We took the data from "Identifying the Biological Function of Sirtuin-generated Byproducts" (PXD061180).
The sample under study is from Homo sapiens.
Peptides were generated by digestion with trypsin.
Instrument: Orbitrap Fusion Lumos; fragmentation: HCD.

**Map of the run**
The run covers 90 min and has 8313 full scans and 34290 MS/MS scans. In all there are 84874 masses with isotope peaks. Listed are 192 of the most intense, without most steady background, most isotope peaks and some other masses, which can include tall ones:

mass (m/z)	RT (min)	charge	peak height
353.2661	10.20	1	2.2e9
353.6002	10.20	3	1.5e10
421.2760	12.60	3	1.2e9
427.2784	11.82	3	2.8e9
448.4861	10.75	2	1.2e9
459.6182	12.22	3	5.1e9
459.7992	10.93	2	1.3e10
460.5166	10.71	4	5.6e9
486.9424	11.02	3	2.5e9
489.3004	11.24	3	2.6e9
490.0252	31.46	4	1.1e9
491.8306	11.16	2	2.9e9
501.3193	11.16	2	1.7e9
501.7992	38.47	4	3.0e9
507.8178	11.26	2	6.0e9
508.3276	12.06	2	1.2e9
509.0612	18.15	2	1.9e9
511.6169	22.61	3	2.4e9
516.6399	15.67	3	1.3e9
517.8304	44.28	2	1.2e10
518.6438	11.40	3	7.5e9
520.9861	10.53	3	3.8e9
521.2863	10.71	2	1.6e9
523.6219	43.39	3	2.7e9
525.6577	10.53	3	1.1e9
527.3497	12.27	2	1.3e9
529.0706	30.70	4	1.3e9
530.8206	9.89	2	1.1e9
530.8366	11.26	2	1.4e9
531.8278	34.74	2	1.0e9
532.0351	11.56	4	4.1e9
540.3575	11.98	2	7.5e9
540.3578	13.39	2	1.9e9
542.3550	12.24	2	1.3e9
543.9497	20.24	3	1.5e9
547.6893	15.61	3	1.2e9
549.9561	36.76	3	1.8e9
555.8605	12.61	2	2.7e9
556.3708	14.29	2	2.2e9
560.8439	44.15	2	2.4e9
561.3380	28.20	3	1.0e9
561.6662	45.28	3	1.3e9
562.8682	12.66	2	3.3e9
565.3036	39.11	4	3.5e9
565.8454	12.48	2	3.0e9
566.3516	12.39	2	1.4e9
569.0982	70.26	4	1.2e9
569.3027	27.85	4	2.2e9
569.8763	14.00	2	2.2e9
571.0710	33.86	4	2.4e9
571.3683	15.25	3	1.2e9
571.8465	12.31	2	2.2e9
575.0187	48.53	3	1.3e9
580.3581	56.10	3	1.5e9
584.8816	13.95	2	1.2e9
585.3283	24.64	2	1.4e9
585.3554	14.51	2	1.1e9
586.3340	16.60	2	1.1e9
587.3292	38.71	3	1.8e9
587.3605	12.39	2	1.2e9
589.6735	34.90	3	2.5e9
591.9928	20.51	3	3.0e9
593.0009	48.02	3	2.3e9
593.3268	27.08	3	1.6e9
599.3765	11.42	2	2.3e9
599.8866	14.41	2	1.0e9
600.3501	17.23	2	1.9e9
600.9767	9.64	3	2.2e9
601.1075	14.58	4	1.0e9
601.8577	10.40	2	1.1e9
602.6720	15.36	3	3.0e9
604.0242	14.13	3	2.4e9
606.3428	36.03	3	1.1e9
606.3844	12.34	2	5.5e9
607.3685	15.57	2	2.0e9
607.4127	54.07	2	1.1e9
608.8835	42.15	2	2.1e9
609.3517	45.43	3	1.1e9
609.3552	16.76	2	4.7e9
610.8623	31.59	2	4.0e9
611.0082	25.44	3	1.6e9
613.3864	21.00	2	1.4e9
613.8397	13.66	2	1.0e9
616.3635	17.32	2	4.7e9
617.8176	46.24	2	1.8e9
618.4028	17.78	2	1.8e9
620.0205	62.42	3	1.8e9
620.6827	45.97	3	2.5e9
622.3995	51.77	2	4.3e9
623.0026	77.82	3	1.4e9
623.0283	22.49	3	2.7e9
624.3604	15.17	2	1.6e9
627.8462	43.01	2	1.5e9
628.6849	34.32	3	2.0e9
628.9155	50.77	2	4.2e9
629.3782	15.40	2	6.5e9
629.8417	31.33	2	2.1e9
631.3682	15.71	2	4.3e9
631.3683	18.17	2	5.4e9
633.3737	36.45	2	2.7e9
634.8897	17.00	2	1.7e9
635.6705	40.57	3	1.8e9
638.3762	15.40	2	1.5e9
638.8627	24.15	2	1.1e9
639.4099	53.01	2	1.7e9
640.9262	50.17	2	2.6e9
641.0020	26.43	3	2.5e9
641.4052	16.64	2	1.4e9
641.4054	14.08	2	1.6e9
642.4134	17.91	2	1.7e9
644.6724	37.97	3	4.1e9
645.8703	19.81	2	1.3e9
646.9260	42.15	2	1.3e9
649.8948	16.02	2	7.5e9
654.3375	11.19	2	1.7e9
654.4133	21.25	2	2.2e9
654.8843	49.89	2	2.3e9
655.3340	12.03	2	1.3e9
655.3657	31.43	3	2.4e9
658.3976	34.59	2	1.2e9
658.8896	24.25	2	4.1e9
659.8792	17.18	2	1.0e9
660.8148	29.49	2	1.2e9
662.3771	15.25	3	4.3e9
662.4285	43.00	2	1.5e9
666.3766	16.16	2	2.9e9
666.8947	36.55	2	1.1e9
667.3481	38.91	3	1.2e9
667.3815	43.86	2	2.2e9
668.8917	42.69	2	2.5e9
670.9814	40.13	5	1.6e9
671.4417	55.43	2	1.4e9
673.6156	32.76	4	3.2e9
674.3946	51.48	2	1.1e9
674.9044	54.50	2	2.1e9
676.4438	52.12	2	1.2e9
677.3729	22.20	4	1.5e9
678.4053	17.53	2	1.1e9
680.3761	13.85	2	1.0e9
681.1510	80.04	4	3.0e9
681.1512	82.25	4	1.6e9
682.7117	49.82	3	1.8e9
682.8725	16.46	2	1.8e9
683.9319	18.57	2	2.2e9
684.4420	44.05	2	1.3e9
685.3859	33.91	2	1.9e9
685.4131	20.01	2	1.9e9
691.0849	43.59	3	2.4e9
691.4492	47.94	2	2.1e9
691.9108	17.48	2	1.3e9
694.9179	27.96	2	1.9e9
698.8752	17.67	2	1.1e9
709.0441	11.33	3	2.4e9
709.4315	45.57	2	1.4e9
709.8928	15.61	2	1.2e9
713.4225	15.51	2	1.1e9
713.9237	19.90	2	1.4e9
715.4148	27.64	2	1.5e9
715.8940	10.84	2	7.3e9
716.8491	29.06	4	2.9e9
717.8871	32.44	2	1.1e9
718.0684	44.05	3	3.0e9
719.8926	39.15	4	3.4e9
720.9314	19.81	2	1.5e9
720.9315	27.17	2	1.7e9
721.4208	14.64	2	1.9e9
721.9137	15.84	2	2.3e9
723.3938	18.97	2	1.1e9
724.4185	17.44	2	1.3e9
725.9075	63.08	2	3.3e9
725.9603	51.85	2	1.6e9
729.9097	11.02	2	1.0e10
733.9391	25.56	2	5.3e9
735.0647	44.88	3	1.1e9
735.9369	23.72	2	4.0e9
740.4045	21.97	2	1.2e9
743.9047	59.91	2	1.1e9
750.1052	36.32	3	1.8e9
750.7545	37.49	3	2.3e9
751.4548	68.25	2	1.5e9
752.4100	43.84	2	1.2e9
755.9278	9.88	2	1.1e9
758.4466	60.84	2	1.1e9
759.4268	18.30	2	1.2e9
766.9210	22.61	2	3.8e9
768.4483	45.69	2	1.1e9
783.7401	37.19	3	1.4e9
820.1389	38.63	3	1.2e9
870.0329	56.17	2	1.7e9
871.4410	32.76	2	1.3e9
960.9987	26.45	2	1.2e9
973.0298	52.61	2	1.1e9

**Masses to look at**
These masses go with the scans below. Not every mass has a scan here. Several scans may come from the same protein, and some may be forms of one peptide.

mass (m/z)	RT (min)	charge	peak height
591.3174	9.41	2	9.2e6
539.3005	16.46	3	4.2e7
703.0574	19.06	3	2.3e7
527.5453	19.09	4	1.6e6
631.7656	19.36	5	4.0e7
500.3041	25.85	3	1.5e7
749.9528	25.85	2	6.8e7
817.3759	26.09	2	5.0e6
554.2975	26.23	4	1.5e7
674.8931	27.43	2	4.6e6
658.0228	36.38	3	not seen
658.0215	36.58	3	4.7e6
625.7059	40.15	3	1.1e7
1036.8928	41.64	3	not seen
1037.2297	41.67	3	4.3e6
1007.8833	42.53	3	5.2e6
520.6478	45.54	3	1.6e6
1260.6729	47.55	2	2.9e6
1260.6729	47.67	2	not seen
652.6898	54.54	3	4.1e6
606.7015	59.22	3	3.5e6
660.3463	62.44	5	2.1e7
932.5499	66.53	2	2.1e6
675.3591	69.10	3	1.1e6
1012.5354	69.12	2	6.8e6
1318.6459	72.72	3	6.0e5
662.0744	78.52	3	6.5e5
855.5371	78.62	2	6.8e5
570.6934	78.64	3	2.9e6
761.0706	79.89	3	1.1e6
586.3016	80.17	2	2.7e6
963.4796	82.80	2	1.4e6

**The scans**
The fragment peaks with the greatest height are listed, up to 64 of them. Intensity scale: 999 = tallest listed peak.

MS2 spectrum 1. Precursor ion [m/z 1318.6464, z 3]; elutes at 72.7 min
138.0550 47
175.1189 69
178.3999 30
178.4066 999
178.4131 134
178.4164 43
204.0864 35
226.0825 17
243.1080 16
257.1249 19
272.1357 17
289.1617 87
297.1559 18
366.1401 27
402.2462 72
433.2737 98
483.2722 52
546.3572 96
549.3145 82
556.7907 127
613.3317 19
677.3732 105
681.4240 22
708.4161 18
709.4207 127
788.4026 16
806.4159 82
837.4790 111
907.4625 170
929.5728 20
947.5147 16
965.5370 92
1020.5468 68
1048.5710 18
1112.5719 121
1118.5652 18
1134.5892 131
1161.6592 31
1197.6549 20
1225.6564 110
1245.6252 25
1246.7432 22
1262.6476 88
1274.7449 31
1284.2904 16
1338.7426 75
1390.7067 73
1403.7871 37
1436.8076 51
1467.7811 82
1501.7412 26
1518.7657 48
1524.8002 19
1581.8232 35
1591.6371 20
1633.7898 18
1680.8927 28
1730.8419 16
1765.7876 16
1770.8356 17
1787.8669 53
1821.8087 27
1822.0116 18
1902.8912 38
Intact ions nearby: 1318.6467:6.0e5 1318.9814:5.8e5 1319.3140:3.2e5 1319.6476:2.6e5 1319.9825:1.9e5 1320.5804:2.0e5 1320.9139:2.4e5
Explained peaks:
175.12  y(1) +R
289.16  y(2) +N
402.25  y(3) +L
549.31  y(4) +F
677.37  y(5) +Q
806.42  y(6) +E
907.46  y(7) +T
1020.55  y(8) +L
1134.59  y(9) +N
1262.65  y(10) +Q
1390.71  y(11) +Q
1518.77  y(12) +Q
1633.79  y(13) +D
1730.84  y(14) +P
1787.87  y(15) +G
1902.89  y(16) +D
433.27  b(1) +[+304.2071]-Q
546.36  b(2) +I
709.42  b(3) +Y
837.48  b(4) +Q
965.54  b(5) +Q
1112.57  b(6) +M[+15.9949]
1225.66  b(7) +L
1338.74  b(8) +L
1467.78  b(9) +E
1524.80  b(10) +G
1581.82  b(11) +G
1680.89  b(12) +V
272.14  y(2)-NH3
788.40  y(6)-H2O
1245.63  y(10)-NH3
1501.74  y(12)-NH3
1770.84  y(15)-NH3
1048.57  b(6)-CH4SO
1161.66  b(7)-CH4SO
1274.74  b(8)-CH4SO
1403.79  b(9)-CH4SO
681.42  a(3)
1197.65  a(7)
243.11  int NQ
257.12  int QQ
Putative IDs:
* [+304.2071]-QIYQQM[+15.9949]LLEGGVNQEDGPDQQQNLTEQFLNR | confident, 99%

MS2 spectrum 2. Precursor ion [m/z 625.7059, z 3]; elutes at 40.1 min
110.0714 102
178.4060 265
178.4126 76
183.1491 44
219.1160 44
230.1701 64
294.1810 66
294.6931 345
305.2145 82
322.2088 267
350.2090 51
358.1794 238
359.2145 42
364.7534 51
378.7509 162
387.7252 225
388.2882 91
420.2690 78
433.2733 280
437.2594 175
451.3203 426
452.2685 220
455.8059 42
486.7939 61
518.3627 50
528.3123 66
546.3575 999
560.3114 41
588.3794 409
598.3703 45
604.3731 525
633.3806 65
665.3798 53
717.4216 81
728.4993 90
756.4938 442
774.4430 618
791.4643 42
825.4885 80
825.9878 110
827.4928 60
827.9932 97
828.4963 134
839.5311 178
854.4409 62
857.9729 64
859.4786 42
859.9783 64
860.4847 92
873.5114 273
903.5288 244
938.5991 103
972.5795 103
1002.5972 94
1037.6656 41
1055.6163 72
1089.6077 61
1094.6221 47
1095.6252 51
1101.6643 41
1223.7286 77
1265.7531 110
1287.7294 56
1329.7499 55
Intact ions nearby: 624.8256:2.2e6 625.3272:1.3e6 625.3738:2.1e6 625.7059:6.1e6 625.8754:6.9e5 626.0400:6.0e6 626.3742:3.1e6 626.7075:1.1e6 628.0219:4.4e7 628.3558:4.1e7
Explained peaks:
451.32  y(1) +K[+304.2071]
588.38  y(2) +H
294.69  y(2)(2+)
717.42  y(3) +E
359.21  y(3)(2+)
774.44  y(4) +G
387.73  y(4)(2+)
873.51  y(5) +V
437.26  y(5)(2+)
972.58  y(6) +V
486.79  y(6)(2+)
560.31  y(7)(2+) +M[+15.9949]
1329.75  y(9) +PI
665.38  y(9)(2+)
433.27  b(1) +[+304.2071]-Q
546.36  b(2) +L
756.49  b(4) +PI
903.53  b(5) +M[+15.9949]
1002.60  b(6) +V
1101.66  b(7) +V
1287.73  b(9) +GE
350.21  y(3)-H2O(2+)
1055.62  y(7)-CH4SO
528.31  y(7)-CH4SO(2+)
1265.75  y(9)-CH4SO
633.38  y(9)-CH4SO(2+)
839.53  b(5)-CH4SO
938.60  b(6)-CH4SO
1037.67  b(7)-CH4SO
1223.73  b(9)-CH4SO
518.36  a(2)
728.50  a(4)
604.37  precursor-CH4SO(3+)
358.18  int PIM[+15.9949]
110.07  immonium H
305.21  intact tag
Putative IDs:
* [+304.2071]-QLPIM[+15.9949]VVGEHK[+304.2071] | confident, 99%

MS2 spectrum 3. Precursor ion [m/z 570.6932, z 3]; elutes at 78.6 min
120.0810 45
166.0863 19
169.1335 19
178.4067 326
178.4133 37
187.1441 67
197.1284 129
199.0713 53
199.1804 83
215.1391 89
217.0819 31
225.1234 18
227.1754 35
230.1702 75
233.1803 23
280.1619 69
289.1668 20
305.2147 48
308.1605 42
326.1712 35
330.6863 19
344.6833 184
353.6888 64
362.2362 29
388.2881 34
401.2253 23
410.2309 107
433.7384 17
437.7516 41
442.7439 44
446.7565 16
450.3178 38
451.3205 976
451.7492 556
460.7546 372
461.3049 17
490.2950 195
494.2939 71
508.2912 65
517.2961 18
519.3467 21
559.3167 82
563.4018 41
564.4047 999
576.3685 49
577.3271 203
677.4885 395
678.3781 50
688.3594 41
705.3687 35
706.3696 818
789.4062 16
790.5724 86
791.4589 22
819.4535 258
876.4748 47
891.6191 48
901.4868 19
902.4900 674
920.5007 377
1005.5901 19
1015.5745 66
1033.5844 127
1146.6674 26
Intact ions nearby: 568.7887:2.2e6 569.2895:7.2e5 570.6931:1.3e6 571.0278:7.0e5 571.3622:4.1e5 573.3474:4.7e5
Explained peaks:
451.32  y(1) +K[+304.2071]
564.40  y(2) +L
677.49  y(3) +L
790.57  y(4) +L
891.62  y(5) +T
362.24  b(1) +[+304.2071]-G
490.30  b(2) +Q
577.33  b(3) +S
706.37  b(4) +E
819.45  b(5) +L
920.50  b(6) +T
1033.58  b(7) +L
1146.67  b(8) +L
559.32  b(3)-H2O
688.36  b(4)-H2O
902.49  b(6)-H2O
1015.57  b(7)-H2O
678.38  a(4)
791.46  a(5)
1005.59  a(7)
187.14  int LT-CO
197.13  int LT-H2O
199.07  int SE-H2O
199.18  int LL-CO
215.14  int LT
217.08  int SE
227.18  int LL
305.21  intact tag
Putative IDs:
* [+304.2071]-GQSELTLLLK[+304.2071] | confident, 99%

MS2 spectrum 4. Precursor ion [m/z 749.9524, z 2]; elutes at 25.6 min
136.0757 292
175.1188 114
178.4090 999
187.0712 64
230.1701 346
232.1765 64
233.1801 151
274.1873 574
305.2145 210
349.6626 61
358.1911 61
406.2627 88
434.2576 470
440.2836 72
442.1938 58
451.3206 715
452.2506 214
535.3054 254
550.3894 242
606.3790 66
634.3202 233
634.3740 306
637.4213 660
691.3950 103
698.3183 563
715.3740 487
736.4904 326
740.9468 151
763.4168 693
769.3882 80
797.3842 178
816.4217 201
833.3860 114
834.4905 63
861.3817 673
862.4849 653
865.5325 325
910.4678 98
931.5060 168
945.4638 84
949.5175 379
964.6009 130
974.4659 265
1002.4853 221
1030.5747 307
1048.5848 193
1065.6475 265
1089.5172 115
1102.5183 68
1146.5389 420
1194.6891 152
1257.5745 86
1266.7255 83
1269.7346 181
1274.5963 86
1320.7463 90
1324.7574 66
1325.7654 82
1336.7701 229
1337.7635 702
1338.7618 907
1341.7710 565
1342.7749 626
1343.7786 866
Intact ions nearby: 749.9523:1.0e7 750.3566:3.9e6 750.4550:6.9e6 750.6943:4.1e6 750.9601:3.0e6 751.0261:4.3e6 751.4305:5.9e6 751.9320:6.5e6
Explained peaks:
451.32  y(1) +K[+304.2071]
550.39  y(2) +V
637.42  y(3) +S
736.49  y(4) +V
865.53  y(5) +E
964.60  y(6) +V
1065.65  y(7) +T
434.26  b(1) +[+304.2071]-E
535.31  b(2) +T
634.37  b(3) +V
763.42  b(4) +E
862.48  b(5) +V
949.52  b(6) +S
1048.58  b(7) +V
931.51  b(6)-H2O
1030.57  b(7)-H2O
406.26  a(1)
606.38  a(3)
834.49  a(5)
740.95  precursor-H2O(2+)
305.21  intact tag
Putative IDs:
* [+304.2071]-ETVEVSVK[+304.2071] | confident, 99%

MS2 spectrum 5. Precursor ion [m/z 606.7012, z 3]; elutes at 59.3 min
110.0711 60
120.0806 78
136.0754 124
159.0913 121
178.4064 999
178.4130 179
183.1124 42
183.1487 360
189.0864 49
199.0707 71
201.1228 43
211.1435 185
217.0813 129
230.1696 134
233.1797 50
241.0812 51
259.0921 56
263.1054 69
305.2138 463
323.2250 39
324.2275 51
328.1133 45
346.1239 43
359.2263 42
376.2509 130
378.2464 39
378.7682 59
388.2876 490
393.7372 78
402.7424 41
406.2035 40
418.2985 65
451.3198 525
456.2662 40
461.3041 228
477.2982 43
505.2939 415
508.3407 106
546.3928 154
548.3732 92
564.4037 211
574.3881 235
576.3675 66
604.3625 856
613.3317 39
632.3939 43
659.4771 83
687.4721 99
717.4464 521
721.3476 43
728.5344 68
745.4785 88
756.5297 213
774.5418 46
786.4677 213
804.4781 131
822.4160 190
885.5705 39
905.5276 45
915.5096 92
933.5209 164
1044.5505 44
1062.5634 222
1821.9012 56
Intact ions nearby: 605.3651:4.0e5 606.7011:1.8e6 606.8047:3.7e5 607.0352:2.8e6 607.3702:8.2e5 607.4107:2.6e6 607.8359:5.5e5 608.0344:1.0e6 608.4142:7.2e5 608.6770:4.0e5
Explained peaks: no assignments
Putative IDs: unassigned

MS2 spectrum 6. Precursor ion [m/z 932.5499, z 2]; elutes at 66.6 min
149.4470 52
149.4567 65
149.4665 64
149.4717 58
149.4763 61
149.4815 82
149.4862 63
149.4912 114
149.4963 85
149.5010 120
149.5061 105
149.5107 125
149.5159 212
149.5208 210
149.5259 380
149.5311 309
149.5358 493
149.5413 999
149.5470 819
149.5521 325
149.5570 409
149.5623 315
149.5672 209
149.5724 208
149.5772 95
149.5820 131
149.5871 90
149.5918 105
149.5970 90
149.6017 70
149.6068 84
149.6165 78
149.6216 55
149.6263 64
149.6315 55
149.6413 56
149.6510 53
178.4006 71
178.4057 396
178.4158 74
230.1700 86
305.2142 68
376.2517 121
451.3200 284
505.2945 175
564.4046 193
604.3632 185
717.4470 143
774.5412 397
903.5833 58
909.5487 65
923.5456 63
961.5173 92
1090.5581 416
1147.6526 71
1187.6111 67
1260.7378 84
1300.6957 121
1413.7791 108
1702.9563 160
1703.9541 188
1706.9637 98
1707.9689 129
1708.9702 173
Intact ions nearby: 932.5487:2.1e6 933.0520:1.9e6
Explained peaks:
451.32  y(1) +K[+304.2071]
564.40  y(2) +L
774.54  y(4) +PI
903.58  y(5) +E
1147.65  y(7) +S[+27.9949]E
1260.74  y(8) +L
376.25  b(1) +[+304.2071]-A
505.29  b(2) +E
604.36  b(3) +V
717.45  b(4) +L
961.52  b(6) +S[+27.9949]E
1090.56  b(7) +E
1187.61  b(8) +P
1300.70  b(9) +I
1413.78  b(10) +L
923.55  precursor-H2O(2+)
305.21  intact tag
Putative IDs:
* [+304.2071]-AEVLS[+27.9949]EEPILK[+304.2071] | probable, 90%

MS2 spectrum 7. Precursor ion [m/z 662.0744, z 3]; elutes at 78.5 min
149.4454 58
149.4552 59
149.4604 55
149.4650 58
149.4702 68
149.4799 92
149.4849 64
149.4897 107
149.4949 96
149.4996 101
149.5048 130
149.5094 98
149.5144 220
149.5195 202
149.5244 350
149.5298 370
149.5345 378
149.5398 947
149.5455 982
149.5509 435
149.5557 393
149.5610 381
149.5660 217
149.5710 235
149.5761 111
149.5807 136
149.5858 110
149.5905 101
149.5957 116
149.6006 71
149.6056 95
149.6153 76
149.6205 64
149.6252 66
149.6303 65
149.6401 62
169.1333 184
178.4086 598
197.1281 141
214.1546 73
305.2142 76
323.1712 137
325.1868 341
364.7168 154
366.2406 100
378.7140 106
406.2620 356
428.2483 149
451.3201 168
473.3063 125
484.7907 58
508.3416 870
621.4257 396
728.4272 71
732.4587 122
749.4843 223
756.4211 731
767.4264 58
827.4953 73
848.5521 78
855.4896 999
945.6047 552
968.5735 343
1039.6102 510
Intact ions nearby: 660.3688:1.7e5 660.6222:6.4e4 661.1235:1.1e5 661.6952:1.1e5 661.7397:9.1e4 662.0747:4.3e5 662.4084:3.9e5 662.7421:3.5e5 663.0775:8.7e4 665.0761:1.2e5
Explained peaks:
451.32  y(1) +K[+304.2071]
508.34  y(2) +G
621.43  y(3) +L
749.48  y(4) +Q
848.55  y(5) +V
945.60  y(6) +P
473.31  y(6)(2+)
406.26  b(1) +[+304.2071]-T
756.42  b(5)
855.49  b(6) +V
968.57  b(7) +L
1039.61  b(8) +A
732.46  y(4)-NH3
728.43  a(5)
827.50  a(6)
325.19  int PVQ
305.21  intact tag
Putative IDs:
* [+304.2071]-TPN[-17.0265]GVVLAPVQLGK[+304.2071] | likely, 70%
* none of these | unlikely, 30%

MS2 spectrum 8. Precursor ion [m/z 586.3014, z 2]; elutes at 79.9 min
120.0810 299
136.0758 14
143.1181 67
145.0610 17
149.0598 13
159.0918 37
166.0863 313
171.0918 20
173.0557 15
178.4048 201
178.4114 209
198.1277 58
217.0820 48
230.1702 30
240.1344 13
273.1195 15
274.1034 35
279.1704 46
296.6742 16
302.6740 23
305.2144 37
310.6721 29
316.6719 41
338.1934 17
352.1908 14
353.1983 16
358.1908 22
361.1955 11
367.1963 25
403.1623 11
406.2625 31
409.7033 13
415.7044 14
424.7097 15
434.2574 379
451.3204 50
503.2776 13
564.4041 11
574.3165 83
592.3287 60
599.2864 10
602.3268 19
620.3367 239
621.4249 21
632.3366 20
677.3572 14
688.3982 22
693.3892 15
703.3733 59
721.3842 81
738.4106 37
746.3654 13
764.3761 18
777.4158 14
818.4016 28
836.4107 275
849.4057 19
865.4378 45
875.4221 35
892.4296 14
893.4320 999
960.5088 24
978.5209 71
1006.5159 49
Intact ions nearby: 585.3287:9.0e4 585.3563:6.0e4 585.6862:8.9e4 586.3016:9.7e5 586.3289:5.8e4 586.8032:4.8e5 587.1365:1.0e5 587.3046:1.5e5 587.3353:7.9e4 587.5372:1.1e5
Explained peaks:
166.09  y(1) +F
279.17  y(2) +L
434.26  b(1) +[+304.2071]-E
620.34  b(2) +W
721.38  b(3) +T
836.41  b(4) +D
893.43  b(5) +G
1006.52  b(6) +L
602.33  b(2)-H2O
703.37  b(3)-H2O
818.40  b(4)-H2O
875.42  b(5)-H2O
406.26  a(1)
693.39  a(3)
865.44  a(5)
978.52  a(6)
145.06  int DG-CO
173.06  int DG
217.08  int TD
274.10  int TDG
403.16  int WTD
120.08  immonium F
159.09  immonium W
305.21  intact tag
Putative IDs:
* [+304.2071]-EWTDGLF | confident, 98%

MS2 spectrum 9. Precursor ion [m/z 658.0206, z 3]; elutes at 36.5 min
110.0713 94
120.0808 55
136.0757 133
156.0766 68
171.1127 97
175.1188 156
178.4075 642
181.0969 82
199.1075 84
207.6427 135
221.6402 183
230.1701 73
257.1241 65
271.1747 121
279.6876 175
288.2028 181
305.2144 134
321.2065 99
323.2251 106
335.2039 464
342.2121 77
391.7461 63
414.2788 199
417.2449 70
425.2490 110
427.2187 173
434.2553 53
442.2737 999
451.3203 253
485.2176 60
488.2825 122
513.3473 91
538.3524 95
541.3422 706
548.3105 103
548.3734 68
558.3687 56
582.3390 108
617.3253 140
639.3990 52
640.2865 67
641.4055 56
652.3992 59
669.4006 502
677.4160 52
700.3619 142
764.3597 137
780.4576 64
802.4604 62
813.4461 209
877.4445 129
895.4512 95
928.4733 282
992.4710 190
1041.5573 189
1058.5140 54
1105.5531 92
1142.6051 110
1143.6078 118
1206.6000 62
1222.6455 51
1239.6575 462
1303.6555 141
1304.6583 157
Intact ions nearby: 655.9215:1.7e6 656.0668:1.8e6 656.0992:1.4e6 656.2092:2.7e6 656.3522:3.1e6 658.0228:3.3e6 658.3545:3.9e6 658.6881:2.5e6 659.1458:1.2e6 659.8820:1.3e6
Explained peaks:
175.12  y(1) +R
288.20  y(2) +L
417.24  y(3) +E
488.28  y(4) +A
617.33  y(5) +E
764.36  y(6) +M[+15.9949]
877.44  y(7) +L
992.47  y(8) +D
1105.55  y(9) +L
1206.60  y(10) +T
1303.66  y(11) +P
442.27  b(1) +[+304.2071]-H
221.64  b(1)(2+)
541.34  b(2) +V
271.17  b(2)(2+)
669.40  b(3) +Q
335.20  b(3)(2+)
434.26  b(5)(2+) +PT
548.31  b(7)(2+) +LD
700.36  y(6)-CH4SO
813.45  y(7)-CH4SO
928.47  y(8)-CH4SO
1041.56  y(9)-CH4SO
1142.61  y(10)-CH4SO
1239.66  y(11)-CH4SO
425.25  b(5)-H2O(2+)
414.28  a(1)
513.35  a(2)
641.41  a(3)
171.11  int PT-CO
181.10  int PT-H2O
199.11  int PT
427.22  int PTLD
110.07  immonium H
305.21  intact tag
1143.61  y(10)-CH4SO isotope
1304.66  y(11) isotope
Putative IDs:
* [+304.2071]-HVQPTLDLM[+15.9949]EAELR | confident, 99%

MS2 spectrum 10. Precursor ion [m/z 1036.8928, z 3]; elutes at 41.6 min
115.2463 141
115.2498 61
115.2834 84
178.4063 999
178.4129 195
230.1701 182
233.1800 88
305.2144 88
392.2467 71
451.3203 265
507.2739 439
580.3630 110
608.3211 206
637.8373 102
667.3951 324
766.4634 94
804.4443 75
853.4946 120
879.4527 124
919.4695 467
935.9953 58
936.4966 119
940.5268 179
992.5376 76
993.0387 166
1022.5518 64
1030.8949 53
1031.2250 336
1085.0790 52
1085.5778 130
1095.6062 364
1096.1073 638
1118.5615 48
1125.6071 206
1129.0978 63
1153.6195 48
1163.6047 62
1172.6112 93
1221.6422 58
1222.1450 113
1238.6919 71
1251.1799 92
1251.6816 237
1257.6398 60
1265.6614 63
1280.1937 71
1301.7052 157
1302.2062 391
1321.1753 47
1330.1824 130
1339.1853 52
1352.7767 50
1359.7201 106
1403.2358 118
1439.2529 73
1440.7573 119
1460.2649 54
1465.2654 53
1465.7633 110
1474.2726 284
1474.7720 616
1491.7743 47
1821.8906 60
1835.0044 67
Explained peaks:
451.32  y(1) +K[+304.2071]
580.36  y(2) +E
667.40  y(3) +S
766.46  y(4) +V
853.49  y(5) +S
940.53  y(6) +S
1125.61  y(8) +GQ
1238.69  y(9) +L
1835.00  y(15)
1095.61  y(18)(2+) +AQR
1251.18  y(21)(2+) +PVD
1301.71  y(22)(2+) +T
392.25  b(1) +[+304.2071]-S
507.27  b(2) +D
608.32  b(3) +T
804.44  b(5) +PV
919.47  b(6) +D
1118.56  b(8) +AQ
637.84  b(9)(2+) +R
879.45  b(14)(2+)
936.00  b(15)(2+) +I
992.54  b(16)(2+) +L
1085.08  b(18)(2+) +GQ
1221.64  b(21)(2+) +SSV
1257.64  b(9)-NH3
1163.60  b(20)-NH3(2+)
1321.18  b(23)-NH3(2+)
1030.89  precursor-H2O(3+)
1031.23  precursor-NH3(3+)
305.21  intact tag
936.50  b(15)(2+) isotope
993.04  b(16)(2+) isotope
1085.58  b(18)(2+) isotope
1096.11  y(18)(2+) isotope
1222.15  b(21)(2+) isotope
1251.68  y(21)(2+) isotope
1302.21  y(22)(2+) isotope
Putative IDs:
* [+304.2071]-SDTPVDAQRPIGSEILGQSSVSEK[+304.2071] | confident, 99%

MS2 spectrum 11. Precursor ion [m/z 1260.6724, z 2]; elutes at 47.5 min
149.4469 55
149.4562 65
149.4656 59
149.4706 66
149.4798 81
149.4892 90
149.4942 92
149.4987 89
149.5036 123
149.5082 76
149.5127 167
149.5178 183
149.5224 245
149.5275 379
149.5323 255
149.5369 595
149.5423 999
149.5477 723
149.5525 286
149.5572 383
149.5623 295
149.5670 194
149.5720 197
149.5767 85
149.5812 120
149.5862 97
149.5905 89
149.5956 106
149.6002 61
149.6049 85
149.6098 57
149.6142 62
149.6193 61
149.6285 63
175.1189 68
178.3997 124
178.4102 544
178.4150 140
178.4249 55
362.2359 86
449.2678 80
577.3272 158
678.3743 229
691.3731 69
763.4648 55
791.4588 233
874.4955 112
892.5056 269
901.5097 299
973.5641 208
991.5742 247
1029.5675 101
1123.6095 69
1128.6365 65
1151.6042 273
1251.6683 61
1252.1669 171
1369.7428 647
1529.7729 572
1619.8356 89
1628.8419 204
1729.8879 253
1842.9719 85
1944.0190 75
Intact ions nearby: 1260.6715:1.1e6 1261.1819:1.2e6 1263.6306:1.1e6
Explained peaks:
175.12  y(1) +R
691.37  y(6)
901.51  y(8) +PL
1029.57  y(9) +Q
1128.64  y(10) +V
1369.74  y(13) +PGS
1529.77  y(14) +C[+57.0215]
1628.84  y(15) +V
1729.89  y(16) +T
1842.97  y(17) +L
1944.02  y(18) +T
362.24  b(1) +[+304.2071]-G
449.27  b(2) +S
577.33  b(3) +Q
678.37  b(4) +T
791.46  b(5) +L
892.51  b(6) +T
991.57  b(7) +V
1151.60  b(8) +C[+57.0215]
1619.84  b(13)
874.50  b(6)-H2O
973.56  b(7)-H2O
763.46  a(5)
1123.61  a(8)
1251.67  precursor-H2O(2+)
1252.17  precursor-NH3(2+)
Putative IDs:
* [+304.2071]-GSQTLTVC[+57.0215]PGSVQPLSSQTLR | confident, 99%

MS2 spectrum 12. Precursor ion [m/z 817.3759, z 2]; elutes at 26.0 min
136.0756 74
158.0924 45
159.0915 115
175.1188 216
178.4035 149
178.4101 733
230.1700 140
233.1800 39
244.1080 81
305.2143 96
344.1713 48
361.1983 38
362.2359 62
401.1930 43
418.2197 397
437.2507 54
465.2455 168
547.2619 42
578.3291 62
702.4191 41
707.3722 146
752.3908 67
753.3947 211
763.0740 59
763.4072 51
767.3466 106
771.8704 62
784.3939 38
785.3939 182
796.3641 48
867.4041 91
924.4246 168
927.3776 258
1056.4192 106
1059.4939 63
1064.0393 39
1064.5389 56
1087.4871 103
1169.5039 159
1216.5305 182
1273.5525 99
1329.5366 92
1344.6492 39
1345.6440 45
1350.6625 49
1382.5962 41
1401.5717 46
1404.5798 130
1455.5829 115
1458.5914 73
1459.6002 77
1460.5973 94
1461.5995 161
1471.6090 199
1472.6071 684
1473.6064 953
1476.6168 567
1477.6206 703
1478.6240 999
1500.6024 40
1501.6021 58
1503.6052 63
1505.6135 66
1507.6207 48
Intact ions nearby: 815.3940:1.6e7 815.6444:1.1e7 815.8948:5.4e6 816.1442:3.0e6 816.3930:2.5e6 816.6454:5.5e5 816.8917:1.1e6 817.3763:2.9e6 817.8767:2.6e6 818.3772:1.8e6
Explained peaks:
175.12  y(1) +R
361.20  y(2) +W
418.22  y(3) +G
547.26  y(4) +E
767.35  y(6) +GY
927.38  y(7) +C[+57.0215]
1056.42  y(8) +E
1169.50  y(9) +L
465.25  b(1) +[+304.2071]-C[+57.0215]
578.33  b(2) +L
707.37  b(3) +E
867.40  b(4) +C[+57.0215]
924.42  b(5) +G
1087.49  b(6) +Y
1216.53  b(7) +E
1273.55  b(8) +G
158.09  y(1)-NH3
344.17  y(2)-NH3
401.19  y(3)-NH3
437.25  a(1)
1059.49  a(6)
136.08  immonium Y
159.09  immonium W
305.21  intact tag
Putative IDs:
* [+304.2071]-C[+57.0215]LEC[+57.0215]GYEGWR | confident, 99%

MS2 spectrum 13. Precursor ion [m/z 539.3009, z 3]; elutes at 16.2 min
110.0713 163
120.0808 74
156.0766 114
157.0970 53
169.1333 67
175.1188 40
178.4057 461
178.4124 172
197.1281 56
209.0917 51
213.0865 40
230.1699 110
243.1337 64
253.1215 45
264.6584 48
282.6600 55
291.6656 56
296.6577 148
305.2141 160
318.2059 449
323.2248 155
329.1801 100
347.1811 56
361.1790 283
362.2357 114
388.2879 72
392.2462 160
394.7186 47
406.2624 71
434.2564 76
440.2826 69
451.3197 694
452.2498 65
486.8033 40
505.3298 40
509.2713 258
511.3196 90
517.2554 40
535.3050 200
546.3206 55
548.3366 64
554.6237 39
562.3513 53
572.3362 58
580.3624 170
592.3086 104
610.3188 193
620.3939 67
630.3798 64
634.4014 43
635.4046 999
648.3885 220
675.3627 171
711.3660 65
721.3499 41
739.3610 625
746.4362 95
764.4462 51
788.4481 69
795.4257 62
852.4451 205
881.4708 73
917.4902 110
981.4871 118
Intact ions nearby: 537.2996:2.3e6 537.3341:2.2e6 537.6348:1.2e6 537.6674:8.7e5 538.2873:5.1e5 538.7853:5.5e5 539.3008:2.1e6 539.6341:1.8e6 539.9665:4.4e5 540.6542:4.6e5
Explained peaks:
451.32  y(1) +K[+304.2071]
635.40  y(3) +PS
318.21  y(3)(2+)
764.45  y(4) +E
362.24  b(1) +[+304.2071]-G
509.27  b(2) +M[+15.9949]
610.32  b(3) +T
739.36  b(4) +E
852.45  b(5) +L
981.49  b(6) +E
746.44  y(4)-H2O
546.32  b(3)-CH4SO
592.31  b(3)-H2O
675.36  b(4)-CH4SO
721.35  b(4)-H2O
788.45  b(5)-CH4SO
917.49  b(6)-CH4SO
711.37  a(4)
243.13  int EL
305.21  intact tag
Putative IDs:
* [+304.2071]-GM[+15.9949]TELEPSK[+304.2071] | confident, 99%

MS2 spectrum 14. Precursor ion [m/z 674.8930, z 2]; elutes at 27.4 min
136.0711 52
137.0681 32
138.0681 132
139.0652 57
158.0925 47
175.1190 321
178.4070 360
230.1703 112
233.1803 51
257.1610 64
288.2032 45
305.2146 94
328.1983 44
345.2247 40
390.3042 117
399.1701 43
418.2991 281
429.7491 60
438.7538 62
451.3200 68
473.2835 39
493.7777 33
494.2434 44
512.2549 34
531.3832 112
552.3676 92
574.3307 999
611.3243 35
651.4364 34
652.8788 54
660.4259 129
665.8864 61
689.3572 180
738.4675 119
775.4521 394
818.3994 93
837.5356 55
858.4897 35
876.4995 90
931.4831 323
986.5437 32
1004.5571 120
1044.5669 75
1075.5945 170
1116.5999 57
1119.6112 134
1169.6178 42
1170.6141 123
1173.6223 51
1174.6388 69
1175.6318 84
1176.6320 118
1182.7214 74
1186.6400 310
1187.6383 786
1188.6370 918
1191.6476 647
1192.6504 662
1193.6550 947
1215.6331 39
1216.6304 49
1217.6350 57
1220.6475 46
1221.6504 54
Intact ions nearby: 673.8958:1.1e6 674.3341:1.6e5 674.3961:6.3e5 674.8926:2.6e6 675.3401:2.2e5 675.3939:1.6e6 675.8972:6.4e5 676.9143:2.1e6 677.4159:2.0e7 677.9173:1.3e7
Explained peaks:
175.12  y(1) +R
345.22  y(3) +AV
473.28  y(4) +Q
574.33  y(5) +T
689.36  y(6) +D
818.40  y(7) +E
931.48  y(8) +L
418.30  b(1) +[+304.2071]-I
531.38  b(2) +L
660.43  b(3) +E
775.45  b(4) +D
876.50  b(5) +T
1004.56  b(6) +Q
1075.59  b(7) +A
158.09  y(1)-NH3
257.16  y(2)-NH3
328.20  y(3)-NH3
858.49  b(5)-H2O
986.54  b(6)-H2O
390.30  a(1)
665.89  precursor-H2O(2+)
305.21  intact tag
Putative IDs:
* [+304.2071]-ILEDTQAVR | confident, 99%

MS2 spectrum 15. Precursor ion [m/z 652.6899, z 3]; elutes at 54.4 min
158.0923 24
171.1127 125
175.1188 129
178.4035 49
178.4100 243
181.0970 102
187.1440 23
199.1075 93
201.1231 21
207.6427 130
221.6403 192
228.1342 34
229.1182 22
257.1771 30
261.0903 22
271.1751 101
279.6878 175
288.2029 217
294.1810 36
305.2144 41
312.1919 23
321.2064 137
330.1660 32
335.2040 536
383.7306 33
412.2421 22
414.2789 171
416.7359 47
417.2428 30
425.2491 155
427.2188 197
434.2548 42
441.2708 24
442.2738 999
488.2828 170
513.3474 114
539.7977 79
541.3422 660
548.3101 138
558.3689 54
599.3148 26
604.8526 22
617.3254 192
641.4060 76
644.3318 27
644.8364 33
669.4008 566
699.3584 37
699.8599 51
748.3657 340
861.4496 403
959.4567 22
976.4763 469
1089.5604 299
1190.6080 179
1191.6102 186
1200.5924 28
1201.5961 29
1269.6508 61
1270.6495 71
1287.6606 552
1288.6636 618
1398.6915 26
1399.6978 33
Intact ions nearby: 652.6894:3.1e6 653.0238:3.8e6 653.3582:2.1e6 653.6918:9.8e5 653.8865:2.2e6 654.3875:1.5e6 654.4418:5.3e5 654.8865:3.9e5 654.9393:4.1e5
Compared with scan 9, the neutral mass is about 15.99 Da lighter. Shared peaks include that scan's b(3)(2+), b(5)(2+), b(7)(2+), y(1), y(2), y(3), y(4) and y(5). Shifted by that mass: scan 9's y(6) to 748.37, y(7) to 861.45, y(8) to 976.48, y(9) to 1089.56, y(10) to 1190.61.
Explained peaks:
175.12  y(1) +R
288.20  y(2) +L
417.24  y(3) +E
488.28  y(4) +A
617.33  y(5) +E
748.37  y(6) +M
861.45  y(7) +L
976.48  y(8) +D
1089.56  y(9) +L
1190.61  y(10) +T
1287.66  y(11) +P
644.33  y(11)(2+)
442.27  b(1) +[+304.2071]-H
221.64  b(1)(2+)
541.34  b(2) +V
271.18  b(2)(2+)
669.40  b(3) +Q
335.20  b(3)(2+)
383.73  b(4)(2+) +P
434.25  b(5)(2+) +T
548.31  b(7)(2+) +LD
604.85  b(8)(2+) +L
158.09  y(1)-NH3
599.31  y(5)-H2O
959.46  y(8)-NH3
1269.65  y(11)-H2O
1398.69  y(12)-NH3
699.36  y(12)-H2O(2+)
425.25  b(5)-H2O(2+)
539.80  b(7)-NH3(2+)
414.28  a(1)
513.35  a(2)
641.41  a(3)
171.11  int PT-CO
181.10  int PT-H2O
199.11  int PT
201.12  int LD-CO
228.13  int VQ
229.12  int LD
261.09  int ME
294.18  int PTL-H2O
312.19  int PTL
330.17  int TLD
427.22  int PTLD
305.21  intact tag
644.84  y(11)(2+) isotope
699.86  y(12)-H2O(2+) isotope
1191.61  y(10) isotope
1270.65  y(11)-H2O isotope
1288.66  y(11) isotope
1399.70  y(12)-NH3 isotope
Putative IDs:
* [+304.2071]-HVQPTLDLMEAELR | confident, 99%

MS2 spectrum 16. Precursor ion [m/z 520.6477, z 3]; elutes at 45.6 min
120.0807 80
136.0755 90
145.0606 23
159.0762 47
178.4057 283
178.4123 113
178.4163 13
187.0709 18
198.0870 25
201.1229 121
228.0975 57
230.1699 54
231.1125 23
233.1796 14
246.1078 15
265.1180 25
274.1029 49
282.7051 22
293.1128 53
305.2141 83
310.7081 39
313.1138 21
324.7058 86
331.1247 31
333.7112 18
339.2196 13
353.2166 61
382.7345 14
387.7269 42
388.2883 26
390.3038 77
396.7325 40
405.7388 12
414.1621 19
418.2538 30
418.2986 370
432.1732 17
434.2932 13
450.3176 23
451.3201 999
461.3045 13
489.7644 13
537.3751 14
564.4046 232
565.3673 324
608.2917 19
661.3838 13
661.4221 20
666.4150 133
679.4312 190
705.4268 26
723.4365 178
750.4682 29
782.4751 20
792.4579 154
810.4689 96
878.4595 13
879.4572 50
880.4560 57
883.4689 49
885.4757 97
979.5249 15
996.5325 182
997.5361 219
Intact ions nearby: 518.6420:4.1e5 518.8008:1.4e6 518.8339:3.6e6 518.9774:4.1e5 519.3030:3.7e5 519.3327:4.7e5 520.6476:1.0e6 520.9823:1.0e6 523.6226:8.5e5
Explained peaks:
451.32  y(1) +K[+304.2071]
564.40  y(2) +I
282.71  y(2)(2+)
679.43  y(3) +D
750.47  y(4) +A
418.30  b(1) +[+304.2071]-I
565.37  b(2) +F
666.42  b(3) +T
723.44  b(4) +G
810.47  b(5) +S
996.53  b(7) +AD
434.29  y(1)-NH3
661.42  y(3)-H2O
705.43  b(4)-H2O
792.46  b(5)-H2O
390.30  a(1)
537.38  a(2)
782.48  a(5)
145.06  int GS
159.08  int TG
187.07  int AD
228.10  int TGS-H2O
246.11  int TGS
274.10  int SAD
331.12  int GSAD
120.08  immonium F
305.21  intact tag
997.54  b(7) isotope
Putative IDs:
* [+304.2071]-IFTGSADIK[+304.2071] | confident, 99%

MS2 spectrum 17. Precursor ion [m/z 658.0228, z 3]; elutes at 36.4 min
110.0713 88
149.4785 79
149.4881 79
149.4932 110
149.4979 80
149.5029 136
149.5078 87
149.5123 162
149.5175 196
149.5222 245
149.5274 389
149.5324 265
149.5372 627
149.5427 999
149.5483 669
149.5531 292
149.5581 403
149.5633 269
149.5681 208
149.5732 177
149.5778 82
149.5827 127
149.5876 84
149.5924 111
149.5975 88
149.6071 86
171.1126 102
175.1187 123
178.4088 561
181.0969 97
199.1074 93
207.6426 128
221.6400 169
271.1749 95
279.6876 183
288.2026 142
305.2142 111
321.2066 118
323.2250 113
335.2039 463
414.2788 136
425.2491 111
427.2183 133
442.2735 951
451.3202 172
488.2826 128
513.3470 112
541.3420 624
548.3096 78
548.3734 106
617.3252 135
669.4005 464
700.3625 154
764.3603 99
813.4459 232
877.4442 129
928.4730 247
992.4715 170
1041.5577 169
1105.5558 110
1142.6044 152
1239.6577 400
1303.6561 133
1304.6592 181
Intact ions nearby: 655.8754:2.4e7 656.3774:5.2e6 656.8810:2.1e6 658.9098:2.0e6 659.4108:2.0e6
Same precursor as scan 9 and at about the same time. Shared peaks include that scan's y(2), y(4), y(5), y(6), y(7), y(8), y(9) and y(11).
Explained peaks:
175.12  y(1) +R
288.20  y(2) +L
488.28  y(4) +AE
617.33  y(5) +E
764.36  y(6) +M[+15.9949]
877.44  y(7) +L
992.47  y(8) +D
1105.56  y(9) +L
1303.66  y(11) +PT
442.27  b(1) +[+304.2071]-H
221.64  b(1)(2+)
541.34  b(2) +V
271.17  b(2)(2+)
669.40  b(3) +Q
335.20  b(3)(2+)
548.31  b(7)(2+)
700.36  y(6)-CH4SO
813.45  y(7)-CH4SO
928.47  y(8)-CH4SO
1041.56  y(9)-CH4SO
1142.60  y(10)-CH4SO
1239.66  y(11)-CH4SO
425.25  b(5)-H2O(2+)
414.28  a(1)
513.35  a(2)
427.22  int PTLD
110.07  immonium H
305.21  intact tag
1304.66  y(11) isotope
Putative IDs:
* [+304.2071]-HVQPTLDLM[+15.9949]EAELR | confident, 99%

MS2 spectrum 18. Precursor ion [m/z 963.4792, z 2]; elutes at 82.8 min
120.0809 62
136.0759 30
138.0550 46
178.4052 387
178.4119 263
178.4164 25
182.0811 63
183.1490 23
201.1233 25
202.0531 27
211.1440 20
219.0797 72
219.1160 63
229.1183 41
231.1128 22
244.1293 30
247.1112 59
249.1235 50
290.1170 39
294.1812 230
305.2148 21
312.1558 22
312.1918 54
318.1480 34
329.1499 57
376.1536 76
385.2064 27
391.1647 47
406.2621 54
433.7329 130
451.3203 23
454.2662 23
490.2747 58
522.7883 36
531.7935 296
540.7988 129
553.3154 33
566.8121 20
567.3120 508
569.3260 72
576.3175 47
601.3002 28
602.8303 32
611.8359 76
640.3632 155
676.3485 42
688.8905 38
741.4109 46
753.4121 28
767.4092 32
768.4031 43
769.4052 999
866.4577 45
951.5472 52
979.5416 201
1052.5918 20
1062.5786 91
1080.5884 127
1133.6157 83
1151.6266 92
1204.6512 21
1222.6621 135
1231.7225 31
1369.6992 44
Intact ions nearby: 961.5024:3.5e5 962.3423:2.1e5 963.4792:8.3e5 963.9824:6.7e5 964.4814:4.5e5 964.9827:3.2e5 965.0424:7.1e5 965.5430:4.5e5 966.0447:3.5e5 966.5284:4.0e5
Explained peaks:
182.08  y(1) +Y
329.15  y(2) +F
406.26  b(1) +[+304.2071]-T
569.33  b(2) +Y
640.36  b(3) +A
769.41  b(4) +E
866.46  b(5) +P
979.54  b(6) +L
1080.59  b(7) +T
1151.63  b(8) +A
1222.66  b(9) +A
1369.70  b(10) +M[+15.9949]
1062.58  b(7)-H2O
1133.62  b(8)-H2O
1204.65  b(9)-H2O
741.41  a(4)
951.55  a(6)
1052.59  a(7)
183.15  int PL-CO
201.12  int VE-CO
211.14  int PL
219.08  int AM[+15.9949]
219.12  int M[+15.9949]V-CO
229.12  int VE
244.13  int TAA
247.11  int M[+15.9949]V
290.12  int AAM[+15.9949]
294.18  int PLT-H2O
312.19  int PLT
318.15  int AM[+15.9949]V
376.15  int M[+15.9949]VE
391.16  int TAAM[+15.9949]
454.27  int PLTAA
601.30  int PLTAAM[+15.9949]
120.08  immonium F
136.08  immonium Y
305.21  intact tag
Putative IDs:
* [+304.2071]-TYAEPLTAAM[+15.9949]VEFY | confident, 99%

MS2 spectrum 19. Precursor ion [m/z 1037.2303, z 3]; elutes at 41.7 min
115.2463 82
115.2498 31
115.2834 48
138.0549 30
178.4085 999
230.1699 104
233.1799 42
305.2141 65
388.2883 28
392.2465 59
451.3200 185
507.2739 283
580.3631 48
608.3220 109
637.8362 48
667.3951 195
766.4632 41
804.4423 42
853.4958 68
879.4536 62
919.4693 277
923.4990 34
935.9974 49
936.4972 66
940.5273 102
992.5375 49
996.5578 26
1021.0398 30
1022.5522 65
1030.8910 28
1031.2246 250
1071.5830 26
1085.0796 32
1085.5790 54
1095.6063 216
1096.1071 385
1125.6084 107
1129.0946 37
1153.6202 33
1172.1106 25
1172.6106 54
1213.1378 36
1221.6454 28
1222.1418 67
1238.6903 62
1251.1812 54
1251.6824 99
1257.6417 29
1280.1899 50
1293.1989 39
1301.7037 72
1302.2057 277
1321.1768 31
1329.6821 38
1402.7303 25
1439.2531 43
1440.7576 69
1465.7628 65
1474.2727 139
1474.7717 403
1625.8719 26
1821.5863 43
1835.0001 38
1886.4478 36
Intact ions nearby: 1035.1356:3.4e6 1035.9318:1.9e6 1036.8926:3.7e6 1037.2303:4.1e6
Explained peaks:
451.32  y(1) +K[+304.2071]
580.36  y(2) +E
667.40  y(3) +S
766.46  y(4) +V
853.50  y(5) +S
940.53  y(6) +S
1125.61  y(8) +GQ
1238.69  y(9) +L
1835.00  y(15)
1095.61  y(18)(2+) +AQR
1251.18  y(21)(2+) +PVD
1301.70  y(22)(2+) +T
392.25  b(1) +[+304.2071]-S
507.27  b(2) +D
608.32  b(3) +T
804.44  b(5) +PV
919.47  b(6) +D
637.84  b(9)(2+) +AQR
879.45  b(14)(2+)
936.00  b(15)(2+) +I
992.54  b(16)(2+) +L
1021.04  b(17)(2+) +G
1085.08  b(18)(2+) +Q
1172.11  b(20)(2+) +SS
1221.65  b(21)(2+) +V
1329.68  b(23)(2+) +SE
923.50  y(6)-NH3
1293.20  y(22)-NH3(2+)
1257.64  b(9)-NH3
1213.14  b(21)-NH3(2+)
1321.18  b(23)-NH3(2+)
1030.89  precursor-H2O(3+)
1031.22  precursor-NH3(3+)
305.21  intact tag
936.50  b(15)(2+) isotope
1085.58  b(18)(2+) isotope
1096.11  y(18)(2+) isotope
1172.61  b(20)(2+) isotope
1222.14  b(21)(2+) isotope
1251.68  y(21)(2+) isotope
1302.21  y(22)(2+) isotope
Putative IDs:
* [+304.2071]-SDTPVDAQRPIGSEILGQSSVSEK[+304.2071] selected as M+1 | confident, 99%

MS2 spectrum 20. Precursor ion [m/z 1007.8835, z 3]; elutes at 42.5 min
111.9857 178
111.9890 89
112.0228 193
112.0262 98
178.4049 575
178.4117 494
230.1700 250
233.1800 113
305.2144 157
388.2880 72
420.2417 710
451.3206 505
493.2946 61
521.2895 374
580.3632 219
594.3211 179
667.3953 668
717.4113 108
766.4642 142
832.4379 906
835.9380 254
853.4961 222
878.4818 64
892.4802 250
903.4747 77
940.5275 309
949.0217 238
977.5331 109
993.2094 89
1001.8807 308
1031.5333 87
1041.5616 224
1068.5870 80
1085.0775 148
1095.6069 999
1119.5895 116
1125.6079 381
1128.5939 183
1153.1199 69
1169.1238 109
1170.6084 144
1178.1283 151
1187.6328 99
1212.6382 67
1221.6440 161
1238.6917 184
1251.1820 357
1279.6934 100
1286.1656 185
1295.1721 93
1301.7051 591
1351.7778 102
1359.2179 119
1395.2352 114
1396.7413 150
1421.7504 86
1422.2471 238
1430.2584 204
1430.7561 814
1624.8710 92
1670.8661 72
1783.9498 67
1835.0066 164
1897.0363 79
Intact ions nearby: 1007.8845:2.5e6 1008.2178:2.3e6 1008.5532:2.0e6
Compared with scan 10, the neutral mass is about 87.03 Da lighter. Recurring here: that scan's y(5), y(6), y(8), y(9), y(15), y(18)(2+), y(21)(2+) and y(22)(2+). Moved by the same mass: that scan's b(2) to 420.24 (b(1) here), b(3) to 521.29 (b(2) here), b(5) to 717.41 (b(4) here), b(6) to 832.44 (b(5) here), b(8) to 1031.53 (b(7) here).
Explained peaks:
451.32  y(1) +K[+304.2071]
580.36  y(2) +E
667.40  y(3) +S
766.46  y(4) +V
853.50  y(5) +S
940.53  y(6) +S
1068.59  y(7) +Q
1125.61  y(8) +G
1238.69  y(9) +L
1351.78  y(10) +I
1624.87  y(13) +GSE
1835.01  y(15) +PI
1095.61  y(18)(2+) +AQR
1153.12  y(19)(2+) +D
1251.18  y(21)(2+) +PV
1301.71  y(22)(2+) +T
420.24  b(1) +[+304.2071]-D
521.29  b(2) +T
717.41  b(4) +PV
832.44  b(5) +D
903.47  b(6) +A
1031.53  b(7) +Q
1187.63  b(8) +R
594.32  b(8)(2+)
1670.87  b(13)
835.94  b(13)(2+)
1783.95  b(14) +I
892.48  b(14)(2+)
1897.04  b(15) +L
949.02  b(15)(2+)
977.53  b(16)(2+) +G
1041.56  b(17)(2+) +Q
1085.08  b(18)(2+) +S
1128.59  b(19)(2+) +S
1178.13  b(20)(2+) +V
1221.64  b(21)(2+) +S
1286.17  b(22)(2+) +E
1170.61  b(8)-NH3
1119.59  b(19)-H2O(2+)
1169.12  b(20)-H2O(2+)
1212.64  b(21)-H2O(2+)
493.29  a(2)
1001.88  precursor-H2O(3+)
305.21  intact tag
Putative IDs:
* [+304.2071]-DTPVDAQRPIGSEILGQSSVSEK[+304.2071] | confident, 99%

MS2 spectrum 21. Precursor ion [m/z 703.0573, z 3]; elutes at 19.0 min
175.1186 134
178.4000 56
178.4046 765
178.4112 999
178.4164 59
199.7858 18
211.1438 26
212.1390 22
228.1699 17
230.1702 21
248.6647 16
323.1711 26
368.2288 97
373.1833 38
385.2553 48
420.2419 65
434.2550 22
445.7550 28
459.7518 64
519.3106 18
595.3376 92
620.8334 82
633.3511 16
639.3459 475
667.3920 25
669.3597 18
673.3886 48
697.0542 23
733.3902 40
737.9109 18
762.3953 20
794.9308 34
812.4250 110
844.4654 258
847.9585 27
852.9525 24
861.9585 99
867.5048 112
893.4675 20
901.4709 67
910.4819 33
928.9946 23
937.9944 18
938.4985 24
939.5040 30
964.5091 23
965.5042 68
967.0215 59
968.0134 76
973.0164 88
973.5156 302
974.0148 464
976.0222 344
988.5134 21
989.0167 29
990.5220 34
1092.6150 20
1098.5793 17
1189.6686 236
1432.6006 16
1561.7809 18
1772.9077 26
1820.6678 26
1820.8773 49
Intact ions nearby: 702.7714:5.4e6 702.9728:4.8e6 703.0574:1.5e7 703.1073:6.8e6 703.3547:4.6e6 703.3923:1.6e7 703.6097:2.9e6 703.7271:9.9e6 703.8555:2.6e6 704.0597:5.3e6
Explained peaks:
175.12  y(1) +R
385.26  y(3) +PL
867.50  y(8)
434.26  y(8)(2+)
1092.62  y(10) +PQ
1189.67  y(11) +P
595.34  y(11)(2+)
673.39  y(12)(2+) +R
737.91  y(13)(2+) +E
794.93  y(14)(2+) +N
844.47  y(15)(2+) +V
420.24  b(1) +[+304.2071]-D
519.31  b(2) +V
633.35  b(3) +N
762.40  b(4) +E
459.75  b(5)(2+) +R
620.83  b(8)(2+) +PPQ
669.36  b(9)(2+) +P
733.39  b(10)(2+) +Q
812.43  b(12)(2+) +AS
861.96  b(13)(2+) +V
910.48  b(14)(2+) +P
967.02  b(15)(2+) +L
368.23  y(3)-NH3
901.47  b(5)-NH3
852.95  b(13)-H2O(2+)
697.05  precursor-H2O(3+)
323.17  int PPQ
Putative IDs:
* [+304.2071]-DVNERPPQPQASVPLR | confident, 99%

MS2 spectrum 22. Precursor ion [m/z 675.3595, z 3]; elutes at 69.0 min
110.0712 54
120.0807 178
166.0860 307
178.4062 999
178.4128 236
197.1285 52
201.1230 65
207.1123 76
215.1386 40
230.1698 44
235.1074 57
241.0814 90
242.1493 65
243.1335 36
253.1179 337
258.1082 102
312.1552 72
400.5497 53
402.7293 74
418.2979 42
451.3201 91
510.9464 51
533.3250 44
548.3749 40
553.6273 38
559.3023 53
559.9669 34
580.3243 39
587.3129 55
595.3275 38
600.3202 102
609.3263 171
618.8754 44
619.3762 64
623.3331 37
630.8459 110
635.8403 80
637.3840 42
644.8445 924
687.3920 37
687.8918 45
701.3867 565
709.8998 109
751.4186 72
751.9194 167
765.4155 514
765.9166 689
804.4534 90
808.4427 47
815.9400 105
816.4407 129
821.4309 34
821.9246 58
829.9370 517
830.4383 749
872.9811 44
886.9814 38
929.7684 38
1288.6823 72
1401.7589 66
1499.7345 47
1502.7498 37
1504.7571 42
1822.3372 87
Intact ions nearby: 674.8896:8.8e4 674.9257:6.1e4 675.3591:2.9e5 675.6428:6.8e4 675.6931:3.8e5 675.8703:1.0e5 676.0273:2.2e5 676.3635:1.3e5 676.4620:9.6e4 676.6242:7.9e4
Explained peaks:
166.09  y(1) +F
253.12  y(2) +S
418.30  b(1) +[+304.2071]-L
533.33  b(2) +D
804.45  b(4) +RD
402.73  b(4)(2+)
609.33  b(9)(2+)
1288.68  b(10) +A
644.84  b(10)(2+)
1401.76  b(11) +L
701.39  b(11)(2+)
765.42  b(12)(2+) +Q
829.94  b(13)(2+) +E
235.11  y(2)-H2O
600.32  b(9)-H2O(2+)
635.84  b(10)-H2O(2+)
821.43  b(13)-NH3(2+)
201.12  int IS
215.14  int EI-CO
242.15  int LQ
243.13  int EI
258.11  int QE
120.08  immonium F
765.92  b(12)(2+) isotope
830.44  b(13)(2+) isotope
Putative IDs:
* [+304.2071]-LDRDPASGTALQEISF | confident, 99%

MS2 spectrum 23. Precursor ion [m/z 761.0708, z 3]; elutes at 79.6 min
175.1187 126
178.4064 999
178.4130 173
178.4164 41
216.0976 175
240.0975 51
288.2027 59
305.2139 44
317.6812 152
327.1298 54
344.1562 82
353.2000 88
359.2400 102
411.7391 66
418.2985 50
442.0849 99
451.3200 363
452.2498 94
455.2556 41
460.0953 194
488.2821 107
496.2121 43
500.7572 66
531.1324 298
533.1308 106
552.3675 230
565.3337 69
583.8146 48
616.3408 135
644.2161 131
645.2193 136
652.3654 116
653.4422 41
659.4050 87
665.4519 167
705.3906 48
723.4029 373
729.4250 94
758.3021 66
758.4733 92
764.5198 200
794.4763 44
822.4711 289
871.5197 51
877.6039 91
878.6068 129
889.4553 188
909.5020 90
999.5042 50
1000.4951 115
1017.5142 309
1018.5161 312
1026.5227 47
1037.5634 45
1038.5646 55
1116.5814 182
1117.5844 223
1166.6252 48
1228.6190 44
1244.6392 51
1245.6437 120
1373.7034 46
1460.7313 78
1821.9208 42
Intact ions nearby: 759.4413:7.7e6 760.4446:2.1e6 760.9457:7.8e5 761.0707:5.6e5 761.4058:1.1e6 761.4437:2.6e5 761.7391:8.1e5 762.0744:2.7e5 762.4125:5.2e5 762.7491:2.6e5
Explained peaks:
175.12  y(1) +R
288.20  y(2) +L
359.24  y(3) +A
488.28  y(4) +E
616.34  y(5) +Q
729.43  y(6) +I
889.46  y(7) +C[+57.0215]
1017.51  y(8) +Q
1116.58  y(9) +V
1244.64  y(10) +Q
452.25  b(1) +[+304.2071]-M[+15.9949]
565.33  b(2) +L
652.37  b(3) +S
723.40  b(4) +A
822.47  b(5) +V
909.50  b(6) +S
1037.56  b(7) +Q
999.50  y(8)-H2O
1000.50  y(8)-NH3
659.41  b(4)-CH4SO
705.39  b(4)-H2O
758.47  b(5)-CH4SO
794.48  a(5)
344.16  int SQQ
305.21  intact tag
1018.52  y(8) isotope
1038.56  b(7) isotope
1117.58  y(9) isotope
Putative IDs:
* [+304.2071]-M[+15.9949]LSAVSQQVQC[+57.0215]IQEALR | confident, 99%

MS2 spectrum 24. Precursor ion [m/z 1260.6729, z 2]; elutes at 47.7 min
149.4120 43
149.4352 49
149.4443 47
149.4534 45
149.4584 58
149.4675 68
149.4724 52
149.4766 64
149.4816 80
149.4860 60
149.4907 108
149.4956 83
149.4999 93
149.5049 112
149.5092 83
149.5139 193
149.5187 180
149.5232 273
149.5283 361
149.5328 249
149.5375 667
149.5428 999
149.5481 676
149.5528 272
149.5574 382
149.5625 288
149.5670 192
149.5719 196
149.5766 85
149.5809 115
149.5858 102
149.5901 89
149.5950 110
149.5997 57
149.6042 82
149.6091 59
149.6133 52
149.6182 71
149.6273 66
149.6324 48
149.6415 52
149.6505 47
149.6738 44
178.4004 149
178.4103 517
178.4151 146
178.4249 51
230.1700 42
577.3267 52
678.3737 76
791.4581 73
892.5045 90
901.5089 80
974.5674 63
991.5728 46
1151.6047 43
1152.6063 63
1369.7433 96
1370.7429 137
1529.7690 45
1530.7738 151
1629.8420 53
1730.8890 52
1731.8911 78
The same precursor as scan 11 and at about the same time. The peaks in common include scan 11's b(4), b(5), b(6), b(7), b(8), y(8), y(13) and y(14).
Explained peaks:
901.51  y(8)
1369.74  y(13)
1529.77  y(14) +C[+57.0215]
577.33  b(3) +[+304.2071]-GSQ
678.37  b(4) +T
791.46  b(5) +L
892.50  b(6) +T
991.57  b(7) +V
1151.60  b(8) +C[+57.0215]
1370.74  y(13) isotope
Putative IDs:
* [+304.2071]-GSQTLTVC[+57.0215]PGSVQPLSSQTLR | probable, 90%

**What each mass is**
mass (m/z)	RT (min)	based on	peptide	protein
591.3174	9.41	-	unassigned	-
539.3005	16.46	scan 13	[+304.2071]-GM[+15.9949]TELEPSK[+304.2071]	SLC39A10
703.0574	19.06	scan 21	[+304.2071]-DVNERPPQPQASVPLR	CSPG4
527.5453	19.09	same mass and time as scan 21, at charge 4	[+304.2071]-DVNERPPQPQASVPLR	CSPG4
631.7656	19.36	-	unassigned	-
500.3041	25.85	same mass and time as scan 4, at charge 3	[+304.2071]-ETVEVSVK[+304.2071]	SLC39A10
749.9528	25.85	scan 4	[+304.2071]-ETVEVSVK[+304.2071]	SLC39A10
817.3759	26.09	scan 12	[+304.2071]-C[+57.0215]LEC[+57.0215]GYEGWR	USP47
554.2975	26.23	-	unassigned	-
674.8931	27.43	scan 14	[+304.2071]-ILEDTQAVR	WDR47
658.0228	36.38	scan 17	[+304.2071]-HVQPTLDLM[+15.9949]EAELR	CSPG4
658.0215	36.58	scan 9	[+304.2071]-HVQPTLDLM[+15.9949]EAELR	CSPG4
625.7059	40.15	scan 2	[+304.2071]-QLPIM[+15.9949]VVGEHK[+304.2071]	WDR47
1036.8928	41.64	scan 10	[+304.2071]-SDTPVDAQRPIGSEILGQSSVSEK[+304.2071]	a variant or close relative of WDR47
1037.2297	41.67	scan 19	[+304.2071]-SDTPVDAQRPIGSEILGQSSVSEK[+304.2071] selected as M+1	a variant or close relative of WDR47
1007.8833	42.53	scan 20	[+304.2071]-DTPVDAQRPIGSEILGQSSVSEK[+304.2071]	WDR47
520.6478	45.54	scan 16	[+304.2071]-IFTGSADIK[+304.2071]	DYNC1H1
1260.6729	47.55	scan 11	[+304.2071]-GSQTLTVC[+57.0215]PGSVQPLSSQTLR	CSPG4
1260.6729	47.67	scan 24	[+304.2071]-GSQTLTVC[+57.0215]PGSVQPLSSQTLR	CSPG4
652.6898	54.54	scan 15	[+304.2071]-HVQPTLDLMEAELR	CSPG4
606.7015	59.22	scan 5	unassigned	-
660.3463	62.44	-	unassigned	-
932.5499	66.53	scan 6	[+304.2071]-AEVLS[+27.9949]EEPILK[+304.2071]	BZW1
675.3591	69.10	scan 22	[+304.2071]-LDRDPASGTALQEISF	DYNC1H1
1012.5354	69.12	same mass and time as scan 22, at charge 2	[+304.2071]-LDRDPASGTALQEISF	DYNC1H1
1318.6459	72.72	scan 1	[+304.2071]-QIYQQM[+15.9949]LLEGGVNQEDGPDQQQNLTEQFLNR	WDR47
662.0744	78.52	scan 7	[+304.2071]-TPN[-17.0265]GVVLAPVQLGK[+304.2071] (uncertain)	DYNC1H1, if the peptide is right
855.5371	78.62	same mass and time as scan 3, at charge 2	[+304.2071]-GQSELTLLLK[+304.2071]	BZW1
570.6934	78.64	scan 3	[+304.2071]-GQSELTLLLK[+304.2071]	BZW1
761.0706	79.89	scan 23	[+304.2071]-M[+15.9949]LSAVSQQVQC[+57.0215]IQEALR	DYNC1H1
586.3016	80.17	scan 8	[+304.2071]-EWTDGLF	DYNC1H1 (or a close relative)
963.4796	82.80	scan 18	[+304.2071]-TYAEPLTAAM[+15.9949]VEFY	DYNC1H1

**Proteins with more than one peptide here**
- Scans 1, 2, 10, 14, 19 and 20: 5 peptides of WD repeat-containing protein 47 (WDR47, O94967) or of its close relatives.
- Scans 3 and 6: 2 peptides of eIF5-mimic protein 2 (BZW1, Q7L1Q6). These scans cover residues 335-344 and 369-379 of its 419 residues.
- Scans 4 and 13: 2 peptides of Zinc transporter ZIP10 (SLC39A10, Q9ULF5). These scans cover residues 42-50 and 158-165 of its 831 residues.
- Scans 8, 16, 18, 22 and 23: 5 peptides of Cytoplasmic dynein 1 heavy chain 1 (DYNC1H1, Q14204). These scans cover residues 262-277, 1550-1558, 1967-1983, 2274-2280 and 2764-2777 of its 4646 residues. 1 of the peptides could also come from a close relative. Scan 7 may belong here too.
- Scans 9, 11, 15, 17, 21 and 24: 3 peptides of Chondroitin sulfate proteoglycan 4 (CSPG4, Q6UVK1). These scans cover residues 451-464, 1586-1606 and 1827-1842 of its 2322 residues.